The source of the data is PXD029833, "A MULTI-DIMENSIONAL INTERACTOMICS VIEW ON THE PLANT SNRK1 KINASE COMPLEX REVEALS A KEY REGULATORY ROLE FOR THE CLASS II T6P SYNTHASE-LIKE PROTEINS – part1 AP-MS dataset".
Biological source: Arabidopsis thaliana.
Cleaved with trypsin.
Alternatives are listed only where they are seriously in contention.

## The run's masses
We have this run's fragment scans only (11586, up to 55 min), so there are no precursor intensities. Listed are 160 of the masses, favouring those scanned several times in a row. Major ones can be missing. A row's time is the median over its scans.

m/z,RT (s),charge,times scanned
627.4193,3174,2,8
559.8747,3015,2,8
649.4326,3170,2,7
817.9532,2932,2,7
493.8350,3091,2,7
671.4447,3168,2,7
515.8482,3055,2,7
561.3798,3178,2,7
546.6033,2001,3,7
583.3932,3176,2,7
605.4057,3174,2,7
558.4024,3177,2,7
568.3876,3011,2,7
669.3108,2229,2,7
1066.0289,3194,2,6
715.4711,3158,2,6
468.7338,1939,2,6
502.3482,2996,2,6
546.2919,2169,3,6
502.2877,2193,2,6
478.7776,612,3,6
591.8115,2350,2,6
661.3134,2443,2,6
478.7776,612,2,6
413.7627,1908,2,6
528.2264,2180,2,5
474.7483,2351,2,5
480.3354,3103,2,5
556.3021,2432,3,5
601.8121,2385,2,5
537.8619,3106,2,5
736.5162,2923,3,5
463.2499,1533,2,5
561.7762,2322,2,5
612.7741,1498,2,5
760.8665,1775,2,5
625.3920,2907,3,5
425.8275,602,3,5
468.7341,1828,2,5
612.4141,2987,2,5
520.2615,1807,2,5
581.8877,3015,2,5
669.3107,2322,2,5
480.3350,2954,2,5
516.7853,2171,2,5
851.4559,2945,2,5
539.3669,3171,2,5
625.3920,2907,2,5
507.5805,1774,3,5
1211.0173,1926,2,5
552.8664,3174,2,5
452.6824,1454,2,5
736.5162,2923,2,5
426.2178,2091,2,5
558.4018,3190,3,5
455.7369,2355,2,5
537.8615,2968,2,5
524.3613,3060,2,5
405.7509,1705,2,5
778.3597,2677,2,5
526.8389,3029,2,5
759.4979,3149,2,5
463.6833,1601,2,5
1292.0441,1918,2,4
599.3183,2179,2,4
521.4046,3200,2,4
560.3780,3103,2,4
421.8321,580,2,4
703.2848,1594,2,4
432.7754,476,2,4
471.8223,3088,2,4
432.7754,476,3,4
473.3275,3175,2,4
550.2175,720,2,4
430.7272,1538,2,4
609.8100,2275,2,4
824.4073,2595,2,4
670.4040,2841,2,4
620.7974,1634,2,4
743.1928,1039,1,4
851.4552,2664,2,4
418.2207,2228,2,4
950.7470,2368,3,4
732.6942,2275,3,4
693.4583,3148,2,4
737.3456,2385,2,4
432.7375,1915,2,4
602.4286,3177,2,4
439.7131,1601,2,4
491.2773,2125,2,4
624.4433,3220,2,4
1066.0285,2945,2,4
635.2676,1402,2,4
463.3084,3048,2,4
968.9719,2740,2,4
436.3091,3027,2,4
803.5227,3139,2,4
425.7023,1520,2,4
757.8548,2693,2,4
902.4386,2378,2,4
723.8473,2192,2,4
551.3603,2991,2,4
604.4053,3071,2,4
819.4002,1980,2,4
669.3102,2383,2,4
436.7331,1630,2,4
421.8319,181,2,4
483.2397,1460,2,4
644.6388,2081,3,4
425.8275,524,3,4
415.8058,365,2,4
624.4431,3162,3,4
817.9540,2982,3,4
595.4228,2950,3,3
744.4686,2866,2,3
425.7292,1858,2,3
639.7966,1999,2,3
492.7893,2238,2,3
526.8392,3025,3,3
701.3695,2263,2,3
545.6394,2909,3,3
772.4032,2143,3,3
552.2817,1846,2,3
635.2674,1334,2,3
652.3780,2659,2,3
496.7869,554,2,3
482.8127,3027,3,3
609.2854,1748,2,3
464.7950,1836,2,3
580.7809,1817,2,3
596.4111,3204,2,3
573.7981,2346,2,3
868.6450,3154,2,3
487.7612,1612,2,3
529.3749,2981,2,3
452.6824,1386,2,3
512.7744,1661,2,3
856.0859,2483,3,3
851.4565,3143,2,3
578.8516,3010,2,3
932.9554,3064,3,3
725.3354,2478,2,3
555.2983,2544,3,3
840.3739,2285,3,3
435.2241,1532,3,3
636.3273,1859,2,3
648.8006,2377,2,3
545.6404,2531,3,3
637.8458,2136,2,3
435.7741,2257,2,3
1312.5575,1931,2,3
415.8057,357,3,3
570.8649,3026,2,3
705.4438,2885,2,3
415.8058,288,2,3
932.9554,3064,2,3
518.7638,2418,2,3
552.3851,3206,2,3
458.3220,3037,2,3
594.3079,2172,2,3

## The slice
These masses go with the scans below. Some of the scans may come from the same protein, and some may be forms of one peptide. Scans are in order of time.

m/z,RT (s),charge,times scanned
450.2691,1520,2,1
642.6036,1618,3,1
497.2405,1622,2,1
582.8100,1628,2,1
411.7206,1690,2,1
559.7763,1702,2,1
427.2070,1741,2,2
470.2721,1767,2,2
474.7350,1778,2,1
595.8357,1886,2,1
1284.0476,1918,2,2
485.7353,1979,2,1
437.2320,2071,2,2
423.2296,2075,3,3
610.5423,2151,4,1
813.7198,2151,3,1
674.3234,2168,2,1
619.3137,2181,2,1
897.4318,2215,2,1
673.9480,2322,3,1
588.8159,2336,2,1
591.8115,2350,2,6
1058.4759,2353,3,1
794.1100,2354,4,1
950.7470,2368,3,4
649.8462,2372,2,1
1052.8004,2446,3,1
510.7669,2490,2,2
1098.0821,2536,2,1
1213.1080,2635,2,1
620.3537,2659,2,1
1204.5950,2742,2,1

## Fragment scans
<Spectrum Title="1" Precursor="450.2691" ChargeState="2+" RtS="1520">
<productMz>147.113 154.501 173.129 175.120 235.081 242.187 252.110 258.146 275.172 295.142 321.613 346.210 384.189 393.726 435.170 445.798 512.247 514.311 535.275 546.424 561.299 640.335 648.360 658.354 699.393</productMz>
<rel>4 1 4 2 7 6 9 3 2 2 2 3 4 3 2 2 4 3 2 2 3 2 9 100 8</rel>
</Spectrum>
Fragment annotation:
147.113	y1
275.172	y2
346.210	y3
561.299	y5
658.354	y6
393.726	y7++
242.187	b2
258.146	y2-NH3
640.335	y6-H2O
384.189	int. PSQA
512.247	int. PSQAQ
Sequences that fit:
* LKPSQAQK 0.99
From: Probable transcription factor PosF21 (POSF21, Q04088)

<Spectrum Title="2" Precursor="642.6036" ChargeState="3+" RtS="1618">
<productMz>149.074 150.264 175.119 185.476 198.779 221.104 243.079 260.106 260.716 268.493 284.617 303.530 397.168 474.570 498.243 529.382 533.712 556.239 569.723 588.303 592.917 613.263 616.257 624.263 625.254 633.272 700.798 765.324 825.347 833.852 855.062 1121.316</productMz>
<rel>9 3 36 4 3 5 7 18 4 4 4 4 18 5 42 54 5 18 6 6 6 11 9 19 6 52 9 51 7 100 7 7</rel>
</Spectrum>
Fragment annotation:
175.119	y1
498.243	y4
613.263	y5
700.798	y11++
765.324	y12++
833.852	y13++
556.239	y13+++
260.106	b2
397.168	b3
825.347	y13-NH3++
243.079	b2-NH3
Sequences that fit:
* MQHEQNREEMDAHDR 0.90
From: Protein SUPPRESSOR OF GENE SILENCING 3 (SGS3, Q9LDX1)

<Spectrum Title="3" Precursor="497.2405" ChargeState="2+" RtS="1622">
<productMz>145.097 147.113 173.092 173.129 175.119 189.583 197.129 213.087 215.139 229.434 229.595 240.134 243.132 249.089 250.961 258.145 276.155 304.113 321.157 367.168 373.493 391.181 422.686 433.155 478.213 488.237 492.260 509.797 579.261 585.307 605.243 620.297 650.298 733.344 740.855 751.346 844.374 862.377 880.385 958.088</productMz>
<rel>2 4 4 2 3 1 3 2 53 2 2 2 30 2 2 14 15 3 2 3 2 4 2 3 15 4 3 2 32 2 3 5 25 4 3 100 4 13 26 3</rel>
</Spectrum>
Fragment annotation:
147.113	y1
276.155	y2
391.181	y3
478.213	y4
579.261	y5
650.298	y6
751.346	y7
880.385	y8
243.132	b2
258.145	y2-H2O
367.168	y7-H2O++
862.377	y8-H2O
215.139	a2
488.237	parent-H2O++
145.097	int. TA-CO
173.092	int. TA
304.113	int. TSD
433.155	int. TSDE
Sequences that fit:
* LETATSDEK 0.99
From: Pumilio homolog 2 (APUM2, Q9ZW06)

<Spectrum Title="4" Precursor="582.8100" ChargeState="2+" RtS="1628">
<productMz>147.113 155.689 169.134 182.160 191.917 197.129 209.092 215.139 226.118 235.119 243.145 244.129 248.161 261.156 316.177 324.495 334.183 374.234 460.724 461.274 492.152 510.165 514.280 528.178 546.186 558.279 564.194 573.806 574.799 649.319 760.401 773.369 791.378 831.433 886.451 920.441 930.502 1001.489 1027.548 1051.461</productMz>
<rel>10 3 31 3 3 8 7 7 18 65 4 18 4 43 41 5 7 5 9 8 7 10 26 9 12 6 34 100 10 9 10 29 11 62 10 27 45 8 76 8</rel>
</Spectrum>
Fragment annotation:
147.113	y1
261.156	y2
374.234	y3
461.274	y4
760.401	y7
831.433	y8
930.502	y9
1027.548	y10
514.280	y10++
235.119	b2
334.183	b3
791.378	b8
243.145	y2-H2O
244.129	y2-NH3
316.177	b3-H2O
558.279	b6-H2O
773.369	b8-H2O
886.451	b9-H2O
1001.489	b10-NH3
573.806	parent-H2O++
169.134	int. PV-CO
197.129	int. PV
Sequences that fit:
* HPVAGNQSINK 0.99
From: Tr-type G domain-containing protein (AXX17_At5g10290, A0A178UR52)

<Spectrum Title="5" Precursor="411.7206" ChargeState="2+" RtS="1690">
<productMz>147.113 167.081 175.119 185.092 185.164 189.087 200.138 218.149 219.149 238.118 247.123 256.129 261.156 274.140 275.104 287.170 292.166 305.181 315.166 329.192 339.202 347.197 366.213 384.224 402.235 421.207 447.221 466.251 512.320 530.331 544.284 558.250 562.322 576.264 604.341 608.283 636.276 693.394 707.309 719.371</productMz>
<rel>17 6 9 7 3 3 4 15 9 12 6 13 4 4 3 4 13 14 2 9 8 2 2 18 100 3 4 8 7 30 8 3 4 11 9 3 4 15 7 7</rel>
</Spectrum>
Fragment annotation:
147.113	y1
218.149	y2
305.181	y3
402.235	y4
530.331	y5
693.394	y6
347.197	y6++
421.207	b3
200.138	y2-H2O
287.170	y3-H2O
384.224	y4-H2O
512.320	y5-H2O
275.104	b2-H2O
167.081	int. PS-H2O
185.092	int. PS
238.118	int. PSA-H2O
256.129	int. PSA
292.166	int. YK
Sequences that fit:
* (+42.01)-SYKPSAK 0.99
From: Importin subunit alpha-6 (IMPA6, Q9FWY7)

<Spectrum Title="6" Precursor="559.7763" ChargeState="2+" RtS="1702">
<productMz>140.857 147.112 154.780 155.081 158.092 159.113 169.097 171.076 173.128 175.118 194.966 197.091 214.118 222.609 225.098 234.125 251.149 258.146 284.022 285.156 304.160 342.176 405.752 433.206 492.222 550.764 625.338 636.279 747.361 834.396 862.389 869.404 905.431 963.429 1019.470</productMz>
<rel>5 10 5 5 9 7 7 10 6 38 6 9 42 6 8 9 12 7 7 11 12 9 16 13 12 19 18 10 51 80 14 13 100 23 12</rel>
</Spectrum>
Fragment annotation:
175.118	y1
304.160	y2
433.206	y3
747.361	y6
834.396	y7
905.431	y8
1019.470	y9
214.118	b2
285.156	b3
158.092	y1-NH3
197.091	b2-NH3
550.764	parent-H2O++
Sequences that fit:
* VNASSQVEER 0.99
From: Protein HUA2-LIKE 3 (HULK3, F4IZM8)

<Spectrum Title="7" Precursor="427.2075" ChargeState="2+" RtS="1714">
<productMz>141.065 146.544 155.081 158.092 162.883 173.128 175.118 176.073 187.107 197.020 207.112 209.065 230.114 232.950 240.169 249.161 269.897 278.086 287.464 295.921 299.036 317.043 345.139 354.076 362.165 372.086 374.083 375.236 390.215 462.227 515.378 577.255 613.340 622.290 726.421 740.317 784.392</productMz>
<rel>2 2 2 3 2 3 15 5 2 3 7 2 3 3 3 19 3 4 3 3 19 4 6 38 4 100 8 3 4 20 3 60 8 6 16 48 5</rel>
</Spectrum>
Fragment annotation:
175.118	y1
462.227	y4
577.255	y5
740.317	y6
158.092	y1-NH3
249.161	a2
Sequences that fit:
* IYDSAER 0.70
* none of these 0.30
From: NAD(P)-binding domain-containing protein (C24_LOCUS3180, A0A5S9WKU3), if the peptide is right

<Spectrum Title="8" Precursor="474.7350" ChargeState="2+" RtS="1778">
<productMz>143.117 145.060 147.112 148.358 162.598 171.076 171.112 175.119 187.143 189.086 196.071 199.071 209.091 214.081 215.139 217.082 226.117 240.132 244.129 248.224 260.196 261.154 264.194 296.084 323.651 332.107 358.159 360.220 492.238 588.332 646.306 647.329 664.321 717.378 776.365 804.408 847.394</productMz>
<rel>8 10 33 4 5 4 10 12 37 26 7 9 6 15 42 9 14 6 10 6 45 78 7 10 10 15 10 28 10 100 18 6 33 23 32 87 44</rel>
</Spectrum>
Fragment annotation:
147.112	y1
261.154	y2
360.220	y3
588.332	y5
717.378	y6
804.408	y7
145.060	b2
244.129	y2-NH3
214.081	b3-H2O
189.086	int. SE-CO
199.071	int. SE-H2O
217.082	int. SE
332.107	int. SED
358.159	int. EDL
Sequences that fit:
* GSSEDLVNK 0.99
From: Ferredoxin--nitrite reductase, chloroplastic (NIR1, Q39161)

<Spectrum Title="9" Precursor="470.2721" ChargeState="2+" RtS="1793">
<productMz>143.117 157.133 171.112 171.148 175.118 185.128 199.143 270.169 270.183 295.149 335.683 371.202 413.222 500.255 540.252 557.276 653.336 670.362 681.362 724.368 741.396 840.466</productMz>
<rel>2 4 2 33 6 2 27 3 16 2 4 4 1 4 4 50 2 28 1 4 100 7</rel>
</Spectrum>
Fragment annotation:
175.118	y1
413.222	y3
500.255	y4
557.276	y5
670.362	y6
335.683	y6++
741.396	y7
371.202	y7++
840.466	y8
199.143	b2
270.183	b3
295.149	y2-NH3
540.252	y5-NH3
653.336	y6-NH3
724.368	y7-NH3
171.148	a2
143.117	int. VA-CO
157.133	int. AL-CO
171.112	int. VA
185.128	int. AL
Sequences that fit:
* VVALGSTHR 0.99
From: SNF1-related protein kinase regulatory subunit beta-2 (KINB2, Q9SCY5)

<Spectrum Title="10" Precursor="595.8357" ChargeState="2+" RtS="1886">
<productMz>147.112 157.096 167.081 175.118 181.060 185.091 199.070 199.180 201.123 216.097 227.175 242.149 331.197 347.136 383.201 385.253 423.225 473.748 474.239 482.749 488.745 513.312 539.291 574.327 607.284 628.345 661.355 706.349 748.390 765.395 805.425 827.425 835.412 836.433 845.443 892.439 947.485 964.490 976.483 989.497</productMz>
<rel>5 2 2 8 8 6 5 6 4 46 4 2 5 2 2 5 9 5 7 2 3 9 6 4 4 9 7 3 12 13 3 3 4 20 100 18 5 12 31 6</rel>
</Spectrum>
Fragment annotation:
175.118	y1
385.253	y3
513.312	y4
765.395	y6
383.201	y6++
836.433	y7
964.490	y8
482.749	y8++
539.291	y9++
227.175	b2
473.748	y8-H2O++
474.239	y8-NH3++
199.180	a2
Sequences that fit:
* ILQAHDQPIR 0.99
From: Flowering time control protein FY (FY, Q6NLV4)

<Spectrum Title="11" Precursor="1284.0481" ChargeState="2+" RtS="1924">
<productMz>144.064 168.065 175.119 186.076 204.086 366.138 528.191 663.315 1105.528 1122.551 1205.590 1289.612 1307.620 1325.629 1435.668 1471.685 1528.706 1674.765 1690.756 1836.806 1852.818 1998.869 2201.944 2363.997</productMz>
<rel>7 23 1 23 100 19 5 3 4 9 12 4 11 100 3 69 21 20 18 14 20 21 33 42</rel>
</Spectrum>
Fragment annotation: none made
Sequences that fit: no reliable match

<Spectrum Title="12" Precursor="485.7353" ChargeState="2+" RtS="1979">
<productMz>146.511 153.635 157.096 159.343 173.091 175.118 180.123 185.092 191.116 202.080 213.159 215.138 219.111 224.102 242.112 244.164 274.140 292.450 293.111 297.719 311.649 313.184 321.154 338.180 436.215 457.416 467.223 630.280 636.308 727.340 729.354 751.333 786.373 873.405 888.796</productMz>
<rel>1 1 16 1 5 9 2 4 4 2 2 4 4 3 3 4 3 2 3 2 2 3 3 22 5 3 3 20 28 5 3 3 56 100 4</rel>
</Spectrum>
Fragment annotation:
175.118	y1
338.180	y2
467.223	y3
630.280	y4
729.354	y5
786.373	y6
873.405	y7
185.092	b2
242.112	b3
321.154	y2-NH3
224.102	b3-H2O
157.096	a2
293.111	int. YE
Sequences that fit:
* PSGVYEYR 0.99
From: SNF1-related protein kinase regulatory subunit beta-2 (KINB2, Q9SCY5)

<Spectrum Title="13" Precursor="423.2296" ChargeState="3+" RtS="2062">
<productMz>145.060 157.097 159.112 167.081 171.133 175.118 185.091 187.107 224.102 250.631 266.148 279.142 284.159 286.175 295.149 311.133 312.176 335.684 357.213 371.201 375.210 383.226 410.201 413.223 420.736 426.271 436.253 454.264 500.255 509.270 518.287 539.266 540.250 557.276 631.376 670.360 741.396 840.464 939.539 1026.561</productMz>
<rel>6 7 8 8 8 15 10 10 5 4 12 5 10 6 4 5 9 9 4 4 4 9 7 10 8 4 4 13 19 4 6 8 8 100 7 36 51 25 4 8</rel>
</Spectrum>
Compared with scan 9, this peptide measures about 328.14 Da heavier. Recurring here: that scan's y3, y4, y5, y6, y6++, y7, y7++ and y8.
Fragment annotation:
175.118	y1
312.176	y2
413.223	y3
500.255	y4
250.631	y4++
557.276	y5
279.142	y5++
670.360	y6
335.684	y6++
741.396	y7
371.201	y7++
840.464	y8
420.736	y8++
939.539	y9
1026.561	y10
375.210	y11+++
145.060	b2
295.149	y2-NH3
539.266	y5-H2O
540.250	y5-NH3
224.102	b3-H2O
311.133	b4-H2O
410.201	b5-H2O
509.270	b6-H2O
157.097	int. PS-CO
159.112	int. SV-CO
167.081	int. PS-H2O
185.091	int. PS
187.107	int. SV
266.148	int. PSV-H2O
284.159	int. PSV
286.175	int. SVV
357.213	int. SVVA
383.226	int. PSVV
454.264	int. PSVVA
Sequences that fit:
* SGPSVVALGSTHR 0.99
From: SNF1-related protein kinase regulatory subunit beta-2 (KINB2, Q9SCY5)

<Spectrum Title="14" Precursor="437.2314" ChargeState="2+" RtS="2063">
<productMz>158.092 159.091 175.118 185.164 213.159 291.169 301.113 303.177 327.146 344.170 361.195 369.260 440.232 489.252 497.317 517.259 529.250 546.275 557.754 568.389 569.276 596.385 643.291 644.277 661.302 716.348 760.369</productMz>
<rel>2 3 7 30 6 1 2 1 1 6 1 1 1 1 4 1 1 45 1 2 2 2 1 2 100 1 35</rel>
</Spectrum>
Fragment annotation:
175.118	y1
361.195	y2
489.252	y3
546.275	y4
661.302	y5
760.369	y6
213.159	b2
158.092	y1-NH3
344.170	y2-NH3
529.250	y4-NH3
643.291	y5-H2O
644.277	y5-NH3
185.164	a2
301.113	int. DGQ
159.091	imm(W)
Sequences that fit:
* IVDGQWR 0.99
From: SNF1-related protein kinase regulatory subunit beta-2 (KINB2, Q9SCY5)

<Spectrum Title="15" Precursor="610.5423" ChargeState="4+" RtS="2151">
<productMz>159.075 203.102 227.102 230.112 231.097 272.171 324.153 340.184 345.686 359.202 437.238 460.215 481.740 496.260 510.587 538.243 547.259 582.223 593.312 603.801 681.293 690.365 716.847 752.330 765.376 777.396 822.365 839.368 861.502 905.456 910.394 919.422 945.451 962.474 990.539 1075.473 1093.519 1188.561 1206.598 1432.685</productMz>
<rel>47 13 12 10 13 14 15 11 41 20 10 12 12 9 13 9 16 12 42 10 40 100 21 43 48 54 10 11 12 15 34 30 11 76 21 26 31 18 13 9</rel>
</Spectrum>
Fragment annotation:
272.171	y2
359.202	y3
496.260	y4
593.312	y5
690.365	y6
345.686	y6++
777.396	y7
905.456	y8
962.474	y9
481.740	y9++
1093.519	y10
547.259	y10++
1206.598	y11
603.801	y11++
1432.685	y13
716.847	y13++
765.376	y14++
510.587	y14+++
159.075	b2
230.112	b3
910.394	b10
945.451	y9-NH3
227.102	int. PE
324.153	int. PPE
340.184	int. PEL
437.238	int. PPEL
Sequences that fit:
* SAASDGNHVAPPELMGQSPPHSPR 0.99
From: SNF1-related protein kinase regulatory subunit beta-2 (KINB2, Q9SCY5)

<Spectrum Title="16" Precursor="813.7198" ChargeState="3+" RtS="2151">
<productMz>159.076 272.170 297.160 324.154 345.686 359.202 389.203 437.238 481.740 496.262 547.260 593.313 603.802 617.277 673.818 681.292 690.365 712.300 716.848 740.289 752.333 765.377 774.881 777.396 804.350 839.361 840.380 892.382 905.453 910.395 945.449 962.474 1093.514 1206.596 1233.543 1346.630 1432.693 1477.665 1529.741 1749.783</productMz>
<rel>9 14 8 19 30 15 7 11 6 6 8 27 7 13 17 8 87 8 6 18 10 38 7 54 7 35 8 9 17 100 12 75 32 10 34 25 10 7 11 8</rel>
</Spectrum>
The same neutral mass as scan 15, in a different charge state and at about the same time. Recurring here: scan 15's y9++, y10, y10++, y11, y11++, y13, y13++ and y14++.
Fragment annotation:
272.170	y2
359.202	y3
496.262	y4
593.313	y5
297.160	y5++
690.365	y6
345.686	y6++
777.396	y7
389.203	y7++
905.453	y8
962.474	y9
481.740	y9++
1093.514	y10
547.260	y10++
1206.596	y11
603.802	y11++
1432.693	y13
716.848	y13++
1529.741	y14
765.377	y14++
159.076	b2
740.289	b8
839.361	b9
910.395	b10
1233.543	b13
617.277	b13++
1346.630	b14
673.818	b14++
1477.665	b15
1749.783	b18
945.449	y9-NH3
892.382	b10-H2O
712.300	a8
324.154	int. PPE
437.238	int. PPEL
Sequences that fit:
* SAASDGNHVAPPELMGQSPPHSPR 0.99
From: SNF1-related protein kinase regulatory subunit beta-2 (KINB2, Q9SCY5)

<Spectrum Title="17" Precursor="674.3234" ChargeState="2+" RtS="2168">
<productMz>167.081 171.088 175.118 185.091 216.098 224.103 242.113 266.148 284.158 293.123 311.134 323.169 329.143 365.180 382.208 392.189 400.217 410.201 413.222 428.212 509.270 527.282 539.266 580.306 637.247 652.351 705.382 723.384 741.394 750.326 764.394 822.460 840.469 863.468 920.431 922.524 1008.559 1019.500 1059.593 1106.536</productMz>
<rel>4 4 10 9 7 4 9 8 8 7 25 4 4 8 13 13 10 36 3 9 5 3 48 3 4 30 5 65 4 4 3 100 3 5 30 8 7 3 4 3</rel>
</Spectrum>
Against scan 13, the neutral mass is about 79.97 Da heavier. Shared peaks include that scan's y1 and y3. Shifted by that mass: that scan's y5 to 637.247, y6 to 750.326, y8 to 920.431, y9 to 1019.500, y10 to 1106.536.
Fragment annotation:
175.118	y1
413.222	y3
637.247	y5
750.326	y6
920.431	y8
1019.500	y9
1106.536	y10
242.113	b3
329.143	b4
428.212	b5
527.282	b6
539.266	y5-H3PO4
652.351	y6-H3PO4
723.384	y7-H3PO4
822.460	y8-H3PO4
1008.559	y10-H3PO4
224.103	b3-H2O
311.134	b4-H2O
410.201	b5-H2O
509.270	b6-H2O
580.306	b7-H2O
400.217	a5
167.081	int. PS-H2O
185.091	int. PS
266.148	int. PSV-H2O
284.158	int. PSV
Sequences that fit:
* SGPSVVALGS(+79.97)THR 0.95
From: SNF1-related protein kinase regulatory subunit beta-2 (KINB2, Q9SCY5)

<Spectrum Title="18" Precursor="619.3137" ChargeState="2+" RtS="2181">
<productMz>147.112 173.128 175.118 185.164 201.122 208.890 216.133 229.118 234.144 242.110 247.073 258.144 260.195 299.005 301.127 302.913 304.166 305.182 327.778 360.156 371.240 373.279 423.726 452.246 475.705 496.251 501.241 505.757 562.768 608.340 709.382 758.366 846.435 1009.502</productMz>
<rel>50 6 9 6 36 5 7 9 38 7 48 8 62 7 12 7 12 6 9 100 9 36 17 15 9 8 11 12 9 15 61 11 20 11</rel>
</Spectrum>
Fragment annotation:
147.112	y1
234.144	y2
305.182	y3
452.246	y4
608.340	y6
709.382	y7
846.435	y8
423.726	y8++
1009.502	y9
562.768	y10++
229.118	b2
216.133	y2-H2O
496.251	y9-H2O++
201.122	a2
258.144	int. TGV
301.127	int. YH
304.166	int. GVF
Sequences that fit:
* IDYHTGVFASK 0.99
From: Dihydrolipoyl dehydrogenase 1, chloroplastic (LPD1, A8MS68) (or a close relative)

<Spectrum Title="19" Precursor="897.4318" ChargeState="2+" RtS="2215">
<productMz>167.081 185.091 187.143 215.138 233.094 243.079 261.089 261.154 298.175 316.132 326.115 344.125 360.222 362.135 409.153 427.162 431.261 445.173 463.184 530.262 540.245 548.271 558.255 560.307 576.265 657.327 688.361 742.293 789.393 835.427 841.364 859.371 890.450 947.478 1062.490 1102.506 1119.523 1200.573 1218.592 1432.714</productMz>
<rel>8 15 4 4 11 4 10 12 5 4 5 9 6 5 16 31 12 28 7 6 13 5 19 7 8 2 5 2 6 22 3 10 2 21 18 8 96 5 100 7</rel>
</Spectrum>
Fragment annotation:
261.154	y2
360.222	y3
431.261	y4
560.307	y5
688.361	y6
789.393	y7
890.450	y8
947.478	y9
1062.490	y10
1119.523	y11
1218.592	y12
1432.714	y14
261.089	b2
362.135	b3
463.184	b4
576.265	b5
1102.506	y11-NH3
1200.573	y12-H2O
243.079	b2-H2O
344.125	b3-H2O
445.173	b4-H2O
558.255	b5-H2O
657.327	b6-H2O
233.094	a2
548.271	a5
187.143	int. TI-CO
215.138	int. TI
Sequences that fit:
* EMTTIVGDGTTQEAVNK 0.99
From: Chaperonin 60 subunit beta 2, chloroplastic (CPN60B2, Q9LJE4)

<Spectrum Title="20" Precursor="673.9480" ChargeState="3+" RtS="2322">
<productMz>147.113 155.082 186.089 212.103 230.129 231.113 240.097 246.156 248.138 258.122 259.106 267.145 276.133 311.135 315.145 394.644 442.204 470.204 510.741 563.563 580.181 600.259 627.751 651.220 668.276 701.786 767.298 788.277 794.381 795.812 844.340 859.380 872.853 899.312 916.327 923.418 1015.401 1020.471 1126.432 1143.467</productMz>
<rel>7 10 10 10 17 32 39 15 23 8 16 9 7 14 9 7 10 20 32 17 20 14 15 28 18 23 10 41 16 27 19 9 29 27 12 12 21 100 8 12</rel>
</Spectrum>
Fragment annotation: none made
Sequences that fit: unassigned

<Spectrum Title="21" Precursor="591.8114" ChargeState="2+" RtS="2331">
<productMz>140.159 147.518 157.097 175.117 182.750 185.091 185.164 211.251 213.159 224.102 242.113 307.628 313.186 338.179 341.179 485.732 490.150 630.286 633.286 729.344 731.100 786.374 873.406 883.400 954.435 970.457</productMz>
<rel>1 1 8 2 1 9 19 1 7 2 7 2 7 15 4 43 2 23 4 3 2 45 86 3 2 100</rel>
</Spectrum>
Against scan 12, the neutral mass is about 212.15 Da heavier. Recurring here: that scan's y1, y2, y4, y6 and y7.
Fragment annotation:
175.117	y1
338.179	y2
630.286	y4
786.374	y6
873.406	y7
970.457	y8
485.732	y8++
213.159	b2
185.164	a2
157.097	int. GV
185.091	int. PS
224.102	int. PSG-H2O
242.113	int. PSG
341.179	int. PSGV
633.286	int. PSGVYE
Sequences that fit:
* VLPSGVYEYR 0.99
From: SNF1-related protein kinase regulatory subunit beta-2 (KINB2, Q9SCY5)

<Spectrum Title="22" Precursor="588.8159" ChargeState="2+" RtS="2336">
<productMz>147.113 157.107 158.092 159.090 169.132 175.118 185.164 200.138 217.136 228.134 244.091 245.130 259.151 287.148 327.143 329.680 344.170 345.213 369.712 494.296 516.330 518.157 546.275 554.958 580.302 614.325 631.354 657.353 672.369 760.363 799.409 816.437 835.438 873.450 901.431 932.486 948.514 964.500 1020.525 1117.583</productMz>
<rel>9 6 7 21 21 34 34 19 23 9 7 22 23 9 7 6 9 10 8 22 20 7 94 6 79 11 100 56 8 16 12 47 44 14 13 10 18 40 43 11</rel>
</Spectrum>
Compared with scan 14, this peptide measures about 303.17 Da heavier. Shared peaks include that scan's y1, y4 and y6. Shifted by that mass: scan 14's b2 to 516.330 (b4 here).
Fragment annotation:
175.118	y1
546.275	y4
760.363	y6
873.450	y7
1020.525	y8
516.330	b4
631.354	b5
816.437	b7
157.107	y1-H2O
158.092	y1-NH3
344.170	y2-NH3
287.148	b2-NH3
614.325	b5-NH3
799.409	b7-NH3
580.302	parent-NH3++
159.090	imm(W)
Sequences that fit:
* RFIVDGQWR 0.99
From: SNF1-related protein kinase regulatory subunit beta-2 (KINB2, Q9SCY5)

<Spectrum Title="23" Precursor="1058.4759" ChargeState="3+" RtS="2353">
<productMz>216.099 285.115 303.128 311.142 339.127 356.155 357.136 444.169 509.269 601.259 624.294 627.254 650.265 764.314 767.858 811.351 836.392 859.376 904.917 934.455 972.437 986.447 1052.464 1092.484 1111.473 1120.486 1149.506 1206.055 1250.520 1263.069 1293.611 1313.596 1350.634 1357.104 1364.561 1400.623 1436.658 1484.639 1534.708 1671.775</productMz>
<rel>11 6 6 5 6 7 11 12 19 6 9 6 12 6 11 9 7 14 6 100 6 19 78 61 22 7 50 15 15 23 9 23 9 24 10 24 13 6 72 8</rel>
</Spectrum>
Fragment annotation:
509.269	y5
624.294	y6
934.455	y9
1293.611	y12
1350.634	y13
1534.708	y15
767.858	y15++
1671.775	y16
836.392	y16++
904.917	y17++
986.447	y18++
1092.484	y20++
1149.506	y21++
1206.055	y22++
1263.069	y23++
1313.596	y24++
1357.104	y25++
1400.623	y26++
216.099	b2
303.128	b3
1120.486	b21++
285.115	b3-H2O
356.155	b4-H2O
357.136	b4-NH3
444.169	b5-NH3
859.376	b9-NH3
972.437	b10-H2O
1484.639	b14-H2O
811.351	b15-H2O++
1111.473	b21-H2O++
1052.464	parent-H2O+++
601.259	int. PSGPFD
650.265	int. PDYHH
Sequences that fit:
* QSSASSTNINPDYHHPSGPFDPNVDSFGAK 0.99
From: Flowering time control protein FY (FY, Q6NLV4)

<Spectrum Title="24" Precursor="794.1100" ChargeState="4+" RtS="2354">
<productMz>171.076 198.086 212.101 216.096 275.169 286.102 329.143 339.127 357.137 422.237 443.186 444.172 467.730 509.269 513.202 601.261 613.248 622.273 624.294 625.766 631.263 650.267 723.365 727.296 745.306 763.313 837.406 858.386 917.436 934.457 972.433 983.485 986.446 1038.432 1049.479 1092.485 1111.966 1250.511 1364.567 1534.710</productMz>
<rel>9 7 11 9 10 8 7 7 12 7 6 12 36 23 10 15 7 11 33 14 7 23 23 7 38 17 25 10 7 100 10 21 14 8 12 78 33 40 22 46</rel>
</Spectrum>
Same neutral mass as scan 23, in a different charge state and at about the same time. Recurring here: that scan's b2, y5, y6, y9, y15, y18++ and y20++.
Fragment annotation:
275.169	y3
422.237	y4
509.269	y5
624.294	y6
723.365	y7
837.406	y8
934.457	y9
467.730	y9++
1049.479	y10
1534.710	y15
986.446	y18++
1092.485	y20++
216.096	b2
763.313	b8
917.436	y9-NH3
198.086	b2-H2O
286.102	b3-NH3
357.137	b4-NH3
443.186	b5-H2O
444.172	b5-NH3
631.263	b7-H2O
745.306	b8-H2O
858.386	b9-H2O
972.433	b10-H2O
1111.966	b21-NH3++
212.101	int. NP
329.143	int. NVD
513.202	int. PDYH
601.261	int. PSGPFD
650.267	int. PDYHH
Sequences that fit:
* QSSASSTNINPDYHHPSGPFDPNVDSFGAK 0.90
From: Flowering time control protein FY (FY, Q6NLV4)

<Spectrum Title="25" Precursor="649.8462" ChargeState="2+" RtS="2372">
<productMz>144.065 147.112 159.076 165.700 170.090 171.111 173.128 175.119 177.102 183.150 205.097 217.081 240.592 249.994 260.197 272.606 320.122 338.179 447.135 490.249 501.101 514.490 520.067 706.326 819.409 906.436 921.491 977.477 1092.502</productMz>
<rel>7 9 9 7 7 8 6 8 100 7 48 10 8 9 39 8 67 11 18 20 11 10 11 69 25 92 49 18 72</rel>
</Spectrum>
Fragment annotation: none made
Sequences that fit: none found
Some peaks fit a peptide that may have been co-isolated: GFDASLSEDDIK, charge 2, m/z 648.80; its peaks: y1 147.112, b2 205.097, y2 260.197, b3 320.122, y4 490.249, y6 706.326, y7 819.409, y8 906.436, y9 977.477, y10 1092.502

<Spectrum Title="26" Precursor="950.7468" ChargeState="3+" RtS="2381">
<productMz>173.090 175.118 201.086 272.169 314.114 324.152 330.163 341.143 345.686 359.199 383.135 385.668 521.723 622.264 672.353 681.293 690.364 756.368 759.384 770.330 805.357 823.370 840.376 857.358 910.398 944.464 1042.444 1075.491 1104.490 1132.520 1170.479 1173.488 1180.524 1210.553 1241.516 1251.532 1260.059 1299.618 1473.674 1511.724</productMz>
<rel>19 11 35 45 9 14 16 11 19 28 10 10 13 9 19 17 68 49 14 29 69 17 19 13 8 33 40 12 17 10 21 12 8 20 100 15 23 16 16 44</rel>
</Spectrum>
Fragment annotation:
175.118	y1
272.169	y2
770.330	y6
385.668	y6++
857.358	y7
1042.444	y9
521.723	y9++
1173.488	y10
805.357	y14++
1260.059	y24++
840.376	y24+++
201.086	b2
1170.479	b12
1241.516	b13
672.353	y6-H3PO4
759.384	y7-H3PO4
944.464	y9-H3PO4
1511.724	y14-H3PO4
756.368	y14-H3PO4++
1251.532	y24-NH3++
314.114	b3-H2O
173.090	a2
324.152	int. PPE
Sequences that fit:
* EAMSAASDGNHVAPPELMGQSPPHS(+79.97)PR 0.55
* EAMSAASDGNHVAPPELMGQS(+79.97)PPHSPR 0.30
* none of these 0.15
Positional isomers that this scan does not fully resolve.
From: SNF1-related protein kinase regulatory subunit beta-2 (KINB2, Q9SCY5)

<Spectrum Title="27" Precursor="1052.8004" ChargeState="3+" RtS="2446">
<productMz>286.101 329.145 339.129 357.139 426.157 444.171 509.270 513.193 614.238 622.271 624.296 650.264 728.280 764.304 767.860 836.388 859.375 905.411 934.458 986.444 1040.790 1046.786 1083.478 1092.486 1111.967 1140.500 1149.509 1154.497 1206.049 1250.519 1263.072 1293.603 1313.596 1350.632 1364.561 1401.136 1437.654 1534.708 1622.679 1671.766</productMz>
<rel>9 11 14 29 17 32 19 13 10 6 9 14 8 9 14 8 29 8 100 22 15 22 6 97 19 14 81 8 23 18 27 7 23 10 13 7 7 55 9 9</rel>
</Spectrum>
Relative to scan 23, the neutral mass is about 17.03 Da lighter. The peaks in common include that scan's y16, y16++, y18++, y20++, y21++, y22++, y23++ and y24++. Moved by the same mass, divided by the ion's charge: that scan's b3 to 286.101, b21++ to 1111.967.
Fragment annotation:
509.270	y5
624.296	y6
934.458	y9
1293.603	y12
1350.632	y13
1437.654	y14
1534.708	y15
767.860	y15++
1671.766	y16
836.388	y16++
986.444	y18++
1092.486	y20++
1149.509	y21++
1206.049	y22++
1263.072	y23++
1313.596	y24++
286.101	b3
357.139	b4
444.171	b5
859.375	b9
1622.679	b15
1111.967	b21++
1083.478	y20-H2O++
1140.500	y21-H2O++
339.129	b4-H2O
426.157	b5-H2O
513.193	b6-H2O
614.238	b7-H2O
728.280	b8-H2O
329.145	a4
1046.786	parent-H2O+++
650.264	int. PDYHH
Sequences that fit:
* (-17.03)-QSSASSTNINPDYHHPSGPFDPNVDSFGAK 0.99
From: Flowering time control protein FY (FY, Q6NLV4)

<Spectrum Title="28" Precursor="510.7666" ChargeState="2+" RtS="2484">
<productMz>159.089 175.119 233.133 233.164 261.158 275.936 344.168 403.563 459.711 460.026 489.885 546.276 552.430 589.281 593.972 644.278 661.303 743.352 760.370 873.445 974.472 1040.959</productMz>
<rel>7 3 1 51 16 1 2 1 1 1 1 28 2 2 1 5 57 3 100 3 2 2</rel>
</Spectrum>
Compared with scan 14, this peptide measures about 147.07 Da heavier. The peaks in common include scan 14's y1, y4, y5 and y6.
Fragment annotation:
175.119	y1
546.276	y4
661.303	y5
760.370	y6
261.158	b2
344.168	y2-NH3
644.278	y5-NH3
233.164	a2
159.089	imm(W)
Sequences that fit:
* FIVDGQWR 0.99
From: SNF1-related protein kinase regulatory subunit beta-2 (KINB2, Q9SCY5)

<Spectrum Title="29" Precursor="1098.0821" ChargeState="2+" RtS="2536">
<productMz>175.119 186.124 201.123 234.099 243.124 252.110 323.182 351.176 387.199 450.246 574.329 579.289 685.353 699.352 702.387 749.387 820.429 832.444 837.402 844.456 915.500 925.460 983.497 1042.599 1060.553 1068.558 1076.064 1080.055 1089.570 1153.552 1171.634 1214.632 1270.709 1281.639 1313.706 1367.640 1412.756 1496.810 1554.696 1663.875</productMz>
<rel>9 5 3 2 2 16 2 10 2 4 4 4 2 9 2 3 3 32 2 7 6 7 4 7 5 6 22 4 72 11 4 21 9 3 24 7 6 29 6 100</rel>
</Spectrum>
Fragment annotation:
175.119	y1
574.329	y6
702.387	y7
1042.599	y10
1171.634	y11
1270.709	y12
1496.810	y14
699.352	b7
925.460	b9
1153.552	b11
1281.639	b12
387.199	y4-NH3
685.353	y7-NH3
186.124	a2
1089.570	parent-NH3++
Sequences that fit:
* NVQGGSRPEVEQLVQGLAGTR 0.90
From: a variant or close relative of Protein SUPPRESSOR OF GENE SILENCING 3 (SGS3, Q9LDX1)

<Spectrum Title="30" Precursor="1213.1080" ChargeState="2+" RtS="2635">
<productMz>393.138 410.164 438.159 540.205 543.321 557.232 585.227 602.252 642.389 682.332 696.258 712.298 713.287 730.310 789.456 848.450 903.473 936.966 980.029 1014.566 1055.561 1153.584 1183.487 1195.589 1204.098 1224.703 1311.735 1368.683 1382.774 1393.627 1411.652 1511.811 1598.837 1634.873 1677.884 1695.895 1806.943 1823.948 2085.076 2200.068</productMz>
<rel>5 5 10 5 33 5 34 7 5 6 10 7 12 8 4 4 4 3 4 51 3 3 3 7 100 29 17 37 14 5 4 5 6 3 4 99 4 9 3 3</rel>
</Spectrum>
Fragment annotation:
543.321	y5
642.389	y6
789.456	y7
1014.566	y10
1224.703	y12
1311.735	y13
1382.774	y14
1511.811	y15
1598.837	y16
1695.895	y17
848.450	y17++
1823.948	y18
2085.076	y20
602.252	b5
730.310	b6
1677.884	y17-H2O
903.473	y18-H2O++
438.159	b4-NH3
585.227	b5-NH3
712.298	b6-H2O
713.287	b6-NH3
1183.487	b11-H2O
1393.627	b13-H2O
1204.098	parent-H2O++
Sequences that fit:
* QPDNFQPSEASPIPGAFVPGLTR 0.99
From: Flowering time control protein FY (FY, Q6NLV4)

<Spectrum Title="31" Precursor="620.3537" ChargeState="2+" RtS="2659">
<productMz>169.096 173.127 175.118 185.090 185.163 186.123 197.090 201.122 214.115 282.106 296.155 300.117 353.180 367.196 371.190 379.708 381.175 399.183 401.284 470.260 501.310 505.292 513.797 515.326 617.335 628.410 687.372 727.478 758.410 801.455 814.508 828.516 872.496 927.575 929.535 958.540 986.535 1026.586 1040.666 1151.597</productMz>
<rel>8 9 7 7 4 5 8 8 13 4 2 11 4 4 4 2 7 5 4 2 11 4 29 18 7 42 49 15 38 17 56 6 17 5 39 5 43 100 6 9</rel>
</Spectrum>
Fragment annotation:
175.118	y1
401.284	y3
515.326	y4
628.410	y5
727.478	y6
814.508	y7
929.535	y8
1026.586	y9
513.797	y9++
214.115	b2
197.090	b2-NH3
186.123	a2
282.106	int. PDS-H2O
300.117	int. PDS
399.183	int. PDSV
Sequences that fit:
* VNPDSVLNLLR 0.99
From: Mitochondrial transcription termination factor family protein (AXX17_At3g40870, A0A178V6X8)

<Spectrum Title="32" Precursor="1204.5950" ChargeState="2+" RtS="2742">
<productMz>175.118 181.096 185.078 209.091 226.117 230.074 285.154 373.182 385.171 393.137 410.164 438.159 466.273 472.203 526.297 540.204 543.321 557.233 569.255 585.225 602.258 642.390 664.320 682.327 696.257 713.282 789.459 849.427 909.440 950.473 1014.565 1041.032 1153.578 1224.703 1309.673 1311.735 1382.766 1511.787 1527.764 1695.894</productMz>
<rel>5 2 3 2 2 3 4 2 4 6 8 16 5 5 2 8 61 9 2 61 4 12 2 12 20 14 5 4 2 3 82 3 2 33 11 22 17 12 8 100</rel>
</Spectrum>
Compared with scan 30, this peptide measures about 17.03 Da lighter. Recurring here: that scan's y5, y6, y7, y10, y12, y13, y14 and y17. Shifted by that mass: that scan's b5 to 585.225, b6 to 713.282.
Fragment annotation:
175.118	y1
543.321	y5
642.390	y6
789.459	y7
1014.565	y10
1224.703	y12
1311.735	y13
1382.766	y14
1695.894	y17
209.091	b2
438.159	b4
585.225	b5
713.282	b6
526.297	y5-NH3
696.257	b6-NH3
181.096	a2
410.164	a4
557.233	a5
226.117	int. QP
230.074	int. DN
373.182	int. FQP
385.171	int. PSEA
472.203	int. PSEAS
569.255	int. PSEASP
602.258	int. PDNFQ
Sequences that fit:
* (-17.03)-QPDNFQPSEASPIPGAFVPGLTR 0.99
From: Flowering time control protein FY (FY, Q6NLV4)

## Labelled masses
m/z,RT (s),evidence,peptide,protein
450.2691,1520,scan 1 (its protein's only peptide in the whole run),LKPSQAQK,POSF21 (rests on one peptide)
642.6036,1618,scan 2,MQHEQNREEMDAHDR,SGS3
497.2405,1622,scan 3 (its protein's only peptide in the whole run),LETATSDEK,APUM2 (rests on one peptide)
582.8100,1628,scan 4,HPVAGNQSINK,Tr-type G domain-containing protein (A0A178UR52)
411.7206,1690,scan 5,(+42.01)-SYKPSAK,IMPA6
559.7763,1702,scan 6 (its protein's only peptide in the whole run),VNASSQVEER,HULK3 (rests on one peptide)
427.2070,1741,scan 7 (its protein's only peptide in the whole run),IYDSAER (uncertain),"NAD(P)-binding domain-containing protein (A0A5S9WKU3), if the peptide is right (rests on one peptide)"
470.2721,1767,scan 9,VVALGSTHR,KINB2
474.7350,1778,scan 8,GSSEDLVNK,NIR1
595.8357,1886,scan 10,ILQAHDQPIR,FY
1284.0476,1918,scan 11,not assigned,-
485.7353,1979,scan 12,PSGVYEYR,KINB2
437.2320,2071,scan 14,IVDGQWR,KINB2
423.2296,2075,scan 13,SGPSVVALGSTHR,KINB2
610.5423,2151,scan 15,SAASDGNHVAPPELMGQSPPHSPR,KINB2
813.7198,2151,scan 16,SAASDGNHVAPPELMGQSPPHSPR,KINB2
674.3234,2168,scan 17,SGPSVVALGS(+79.97)THR,KINB2
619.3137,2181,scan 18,IDYHTGVFASK,LPD1 (or a close relative)
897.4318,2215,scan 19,EMTTIVGDGTTQEAVNK,CPN60B2
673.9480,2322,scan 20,not assigned,-
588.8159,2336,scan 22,RFIVDGQWR,KINB2
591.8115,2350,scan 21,VLPSGVYEYR,KINB2
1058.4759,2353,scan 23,QSSASSTNINPDYHHPSGPFDPNVDSFGAK,FY
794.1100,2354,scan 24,QSSASSTNINPDYHHPSGPFDPNVDSFGAK,FY
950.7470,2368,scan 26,EAMSAASDGNHVAPPELMGQSPPHS(+79.97)PR (site uncertain),KINB2
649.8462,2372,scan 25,not assigned,-
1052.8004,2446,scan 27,(-17.03)-QSSASSTNINPDYHHPSGPFDPNVDSFGAK,FY
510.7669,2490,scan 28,FIVDGQWR,KINB2
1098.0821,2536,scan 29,NVQGGSRPEVEQLVQGLAGTR,a variant or close relative of SGS3
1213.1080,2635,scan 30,QPDNFQPSEASPIPGAFVPGLTR,FY
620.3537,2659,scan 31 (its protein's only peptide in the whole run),VNPDSVLNLLR,Mitochondrial transcription termination factor family protein (A0A178V6X8) (rests on one peptide)
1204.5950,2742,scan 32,(-17.03)-QPDNFQPSEASPIPGAFVPGLTR,FY

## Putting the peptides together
- Scans 2 and 29: 2 peptides of Protein SUPPRESSOR OF GENE SILENCING 3 (SGS3, Q9LDX1) or of its close relatives.
- Scans 9, 12, 13, 14, 15, 16, 17, 21, 22, 26 and 28: 9 peptides of SNF1-related protein kinase regulatory subunit beta-2 (KINB2, Q9SCY5). These scans cover residues 29-55, 142-159 and 261-273 of its 289 residues.
- Scans 10, 23, 24, 27, 30 and 32: 3 peptides of Flowering time control protein FY (FY, Q6NLV4). These scans cover residues 21-50, 160-169 and 431-453 of its 647 residues.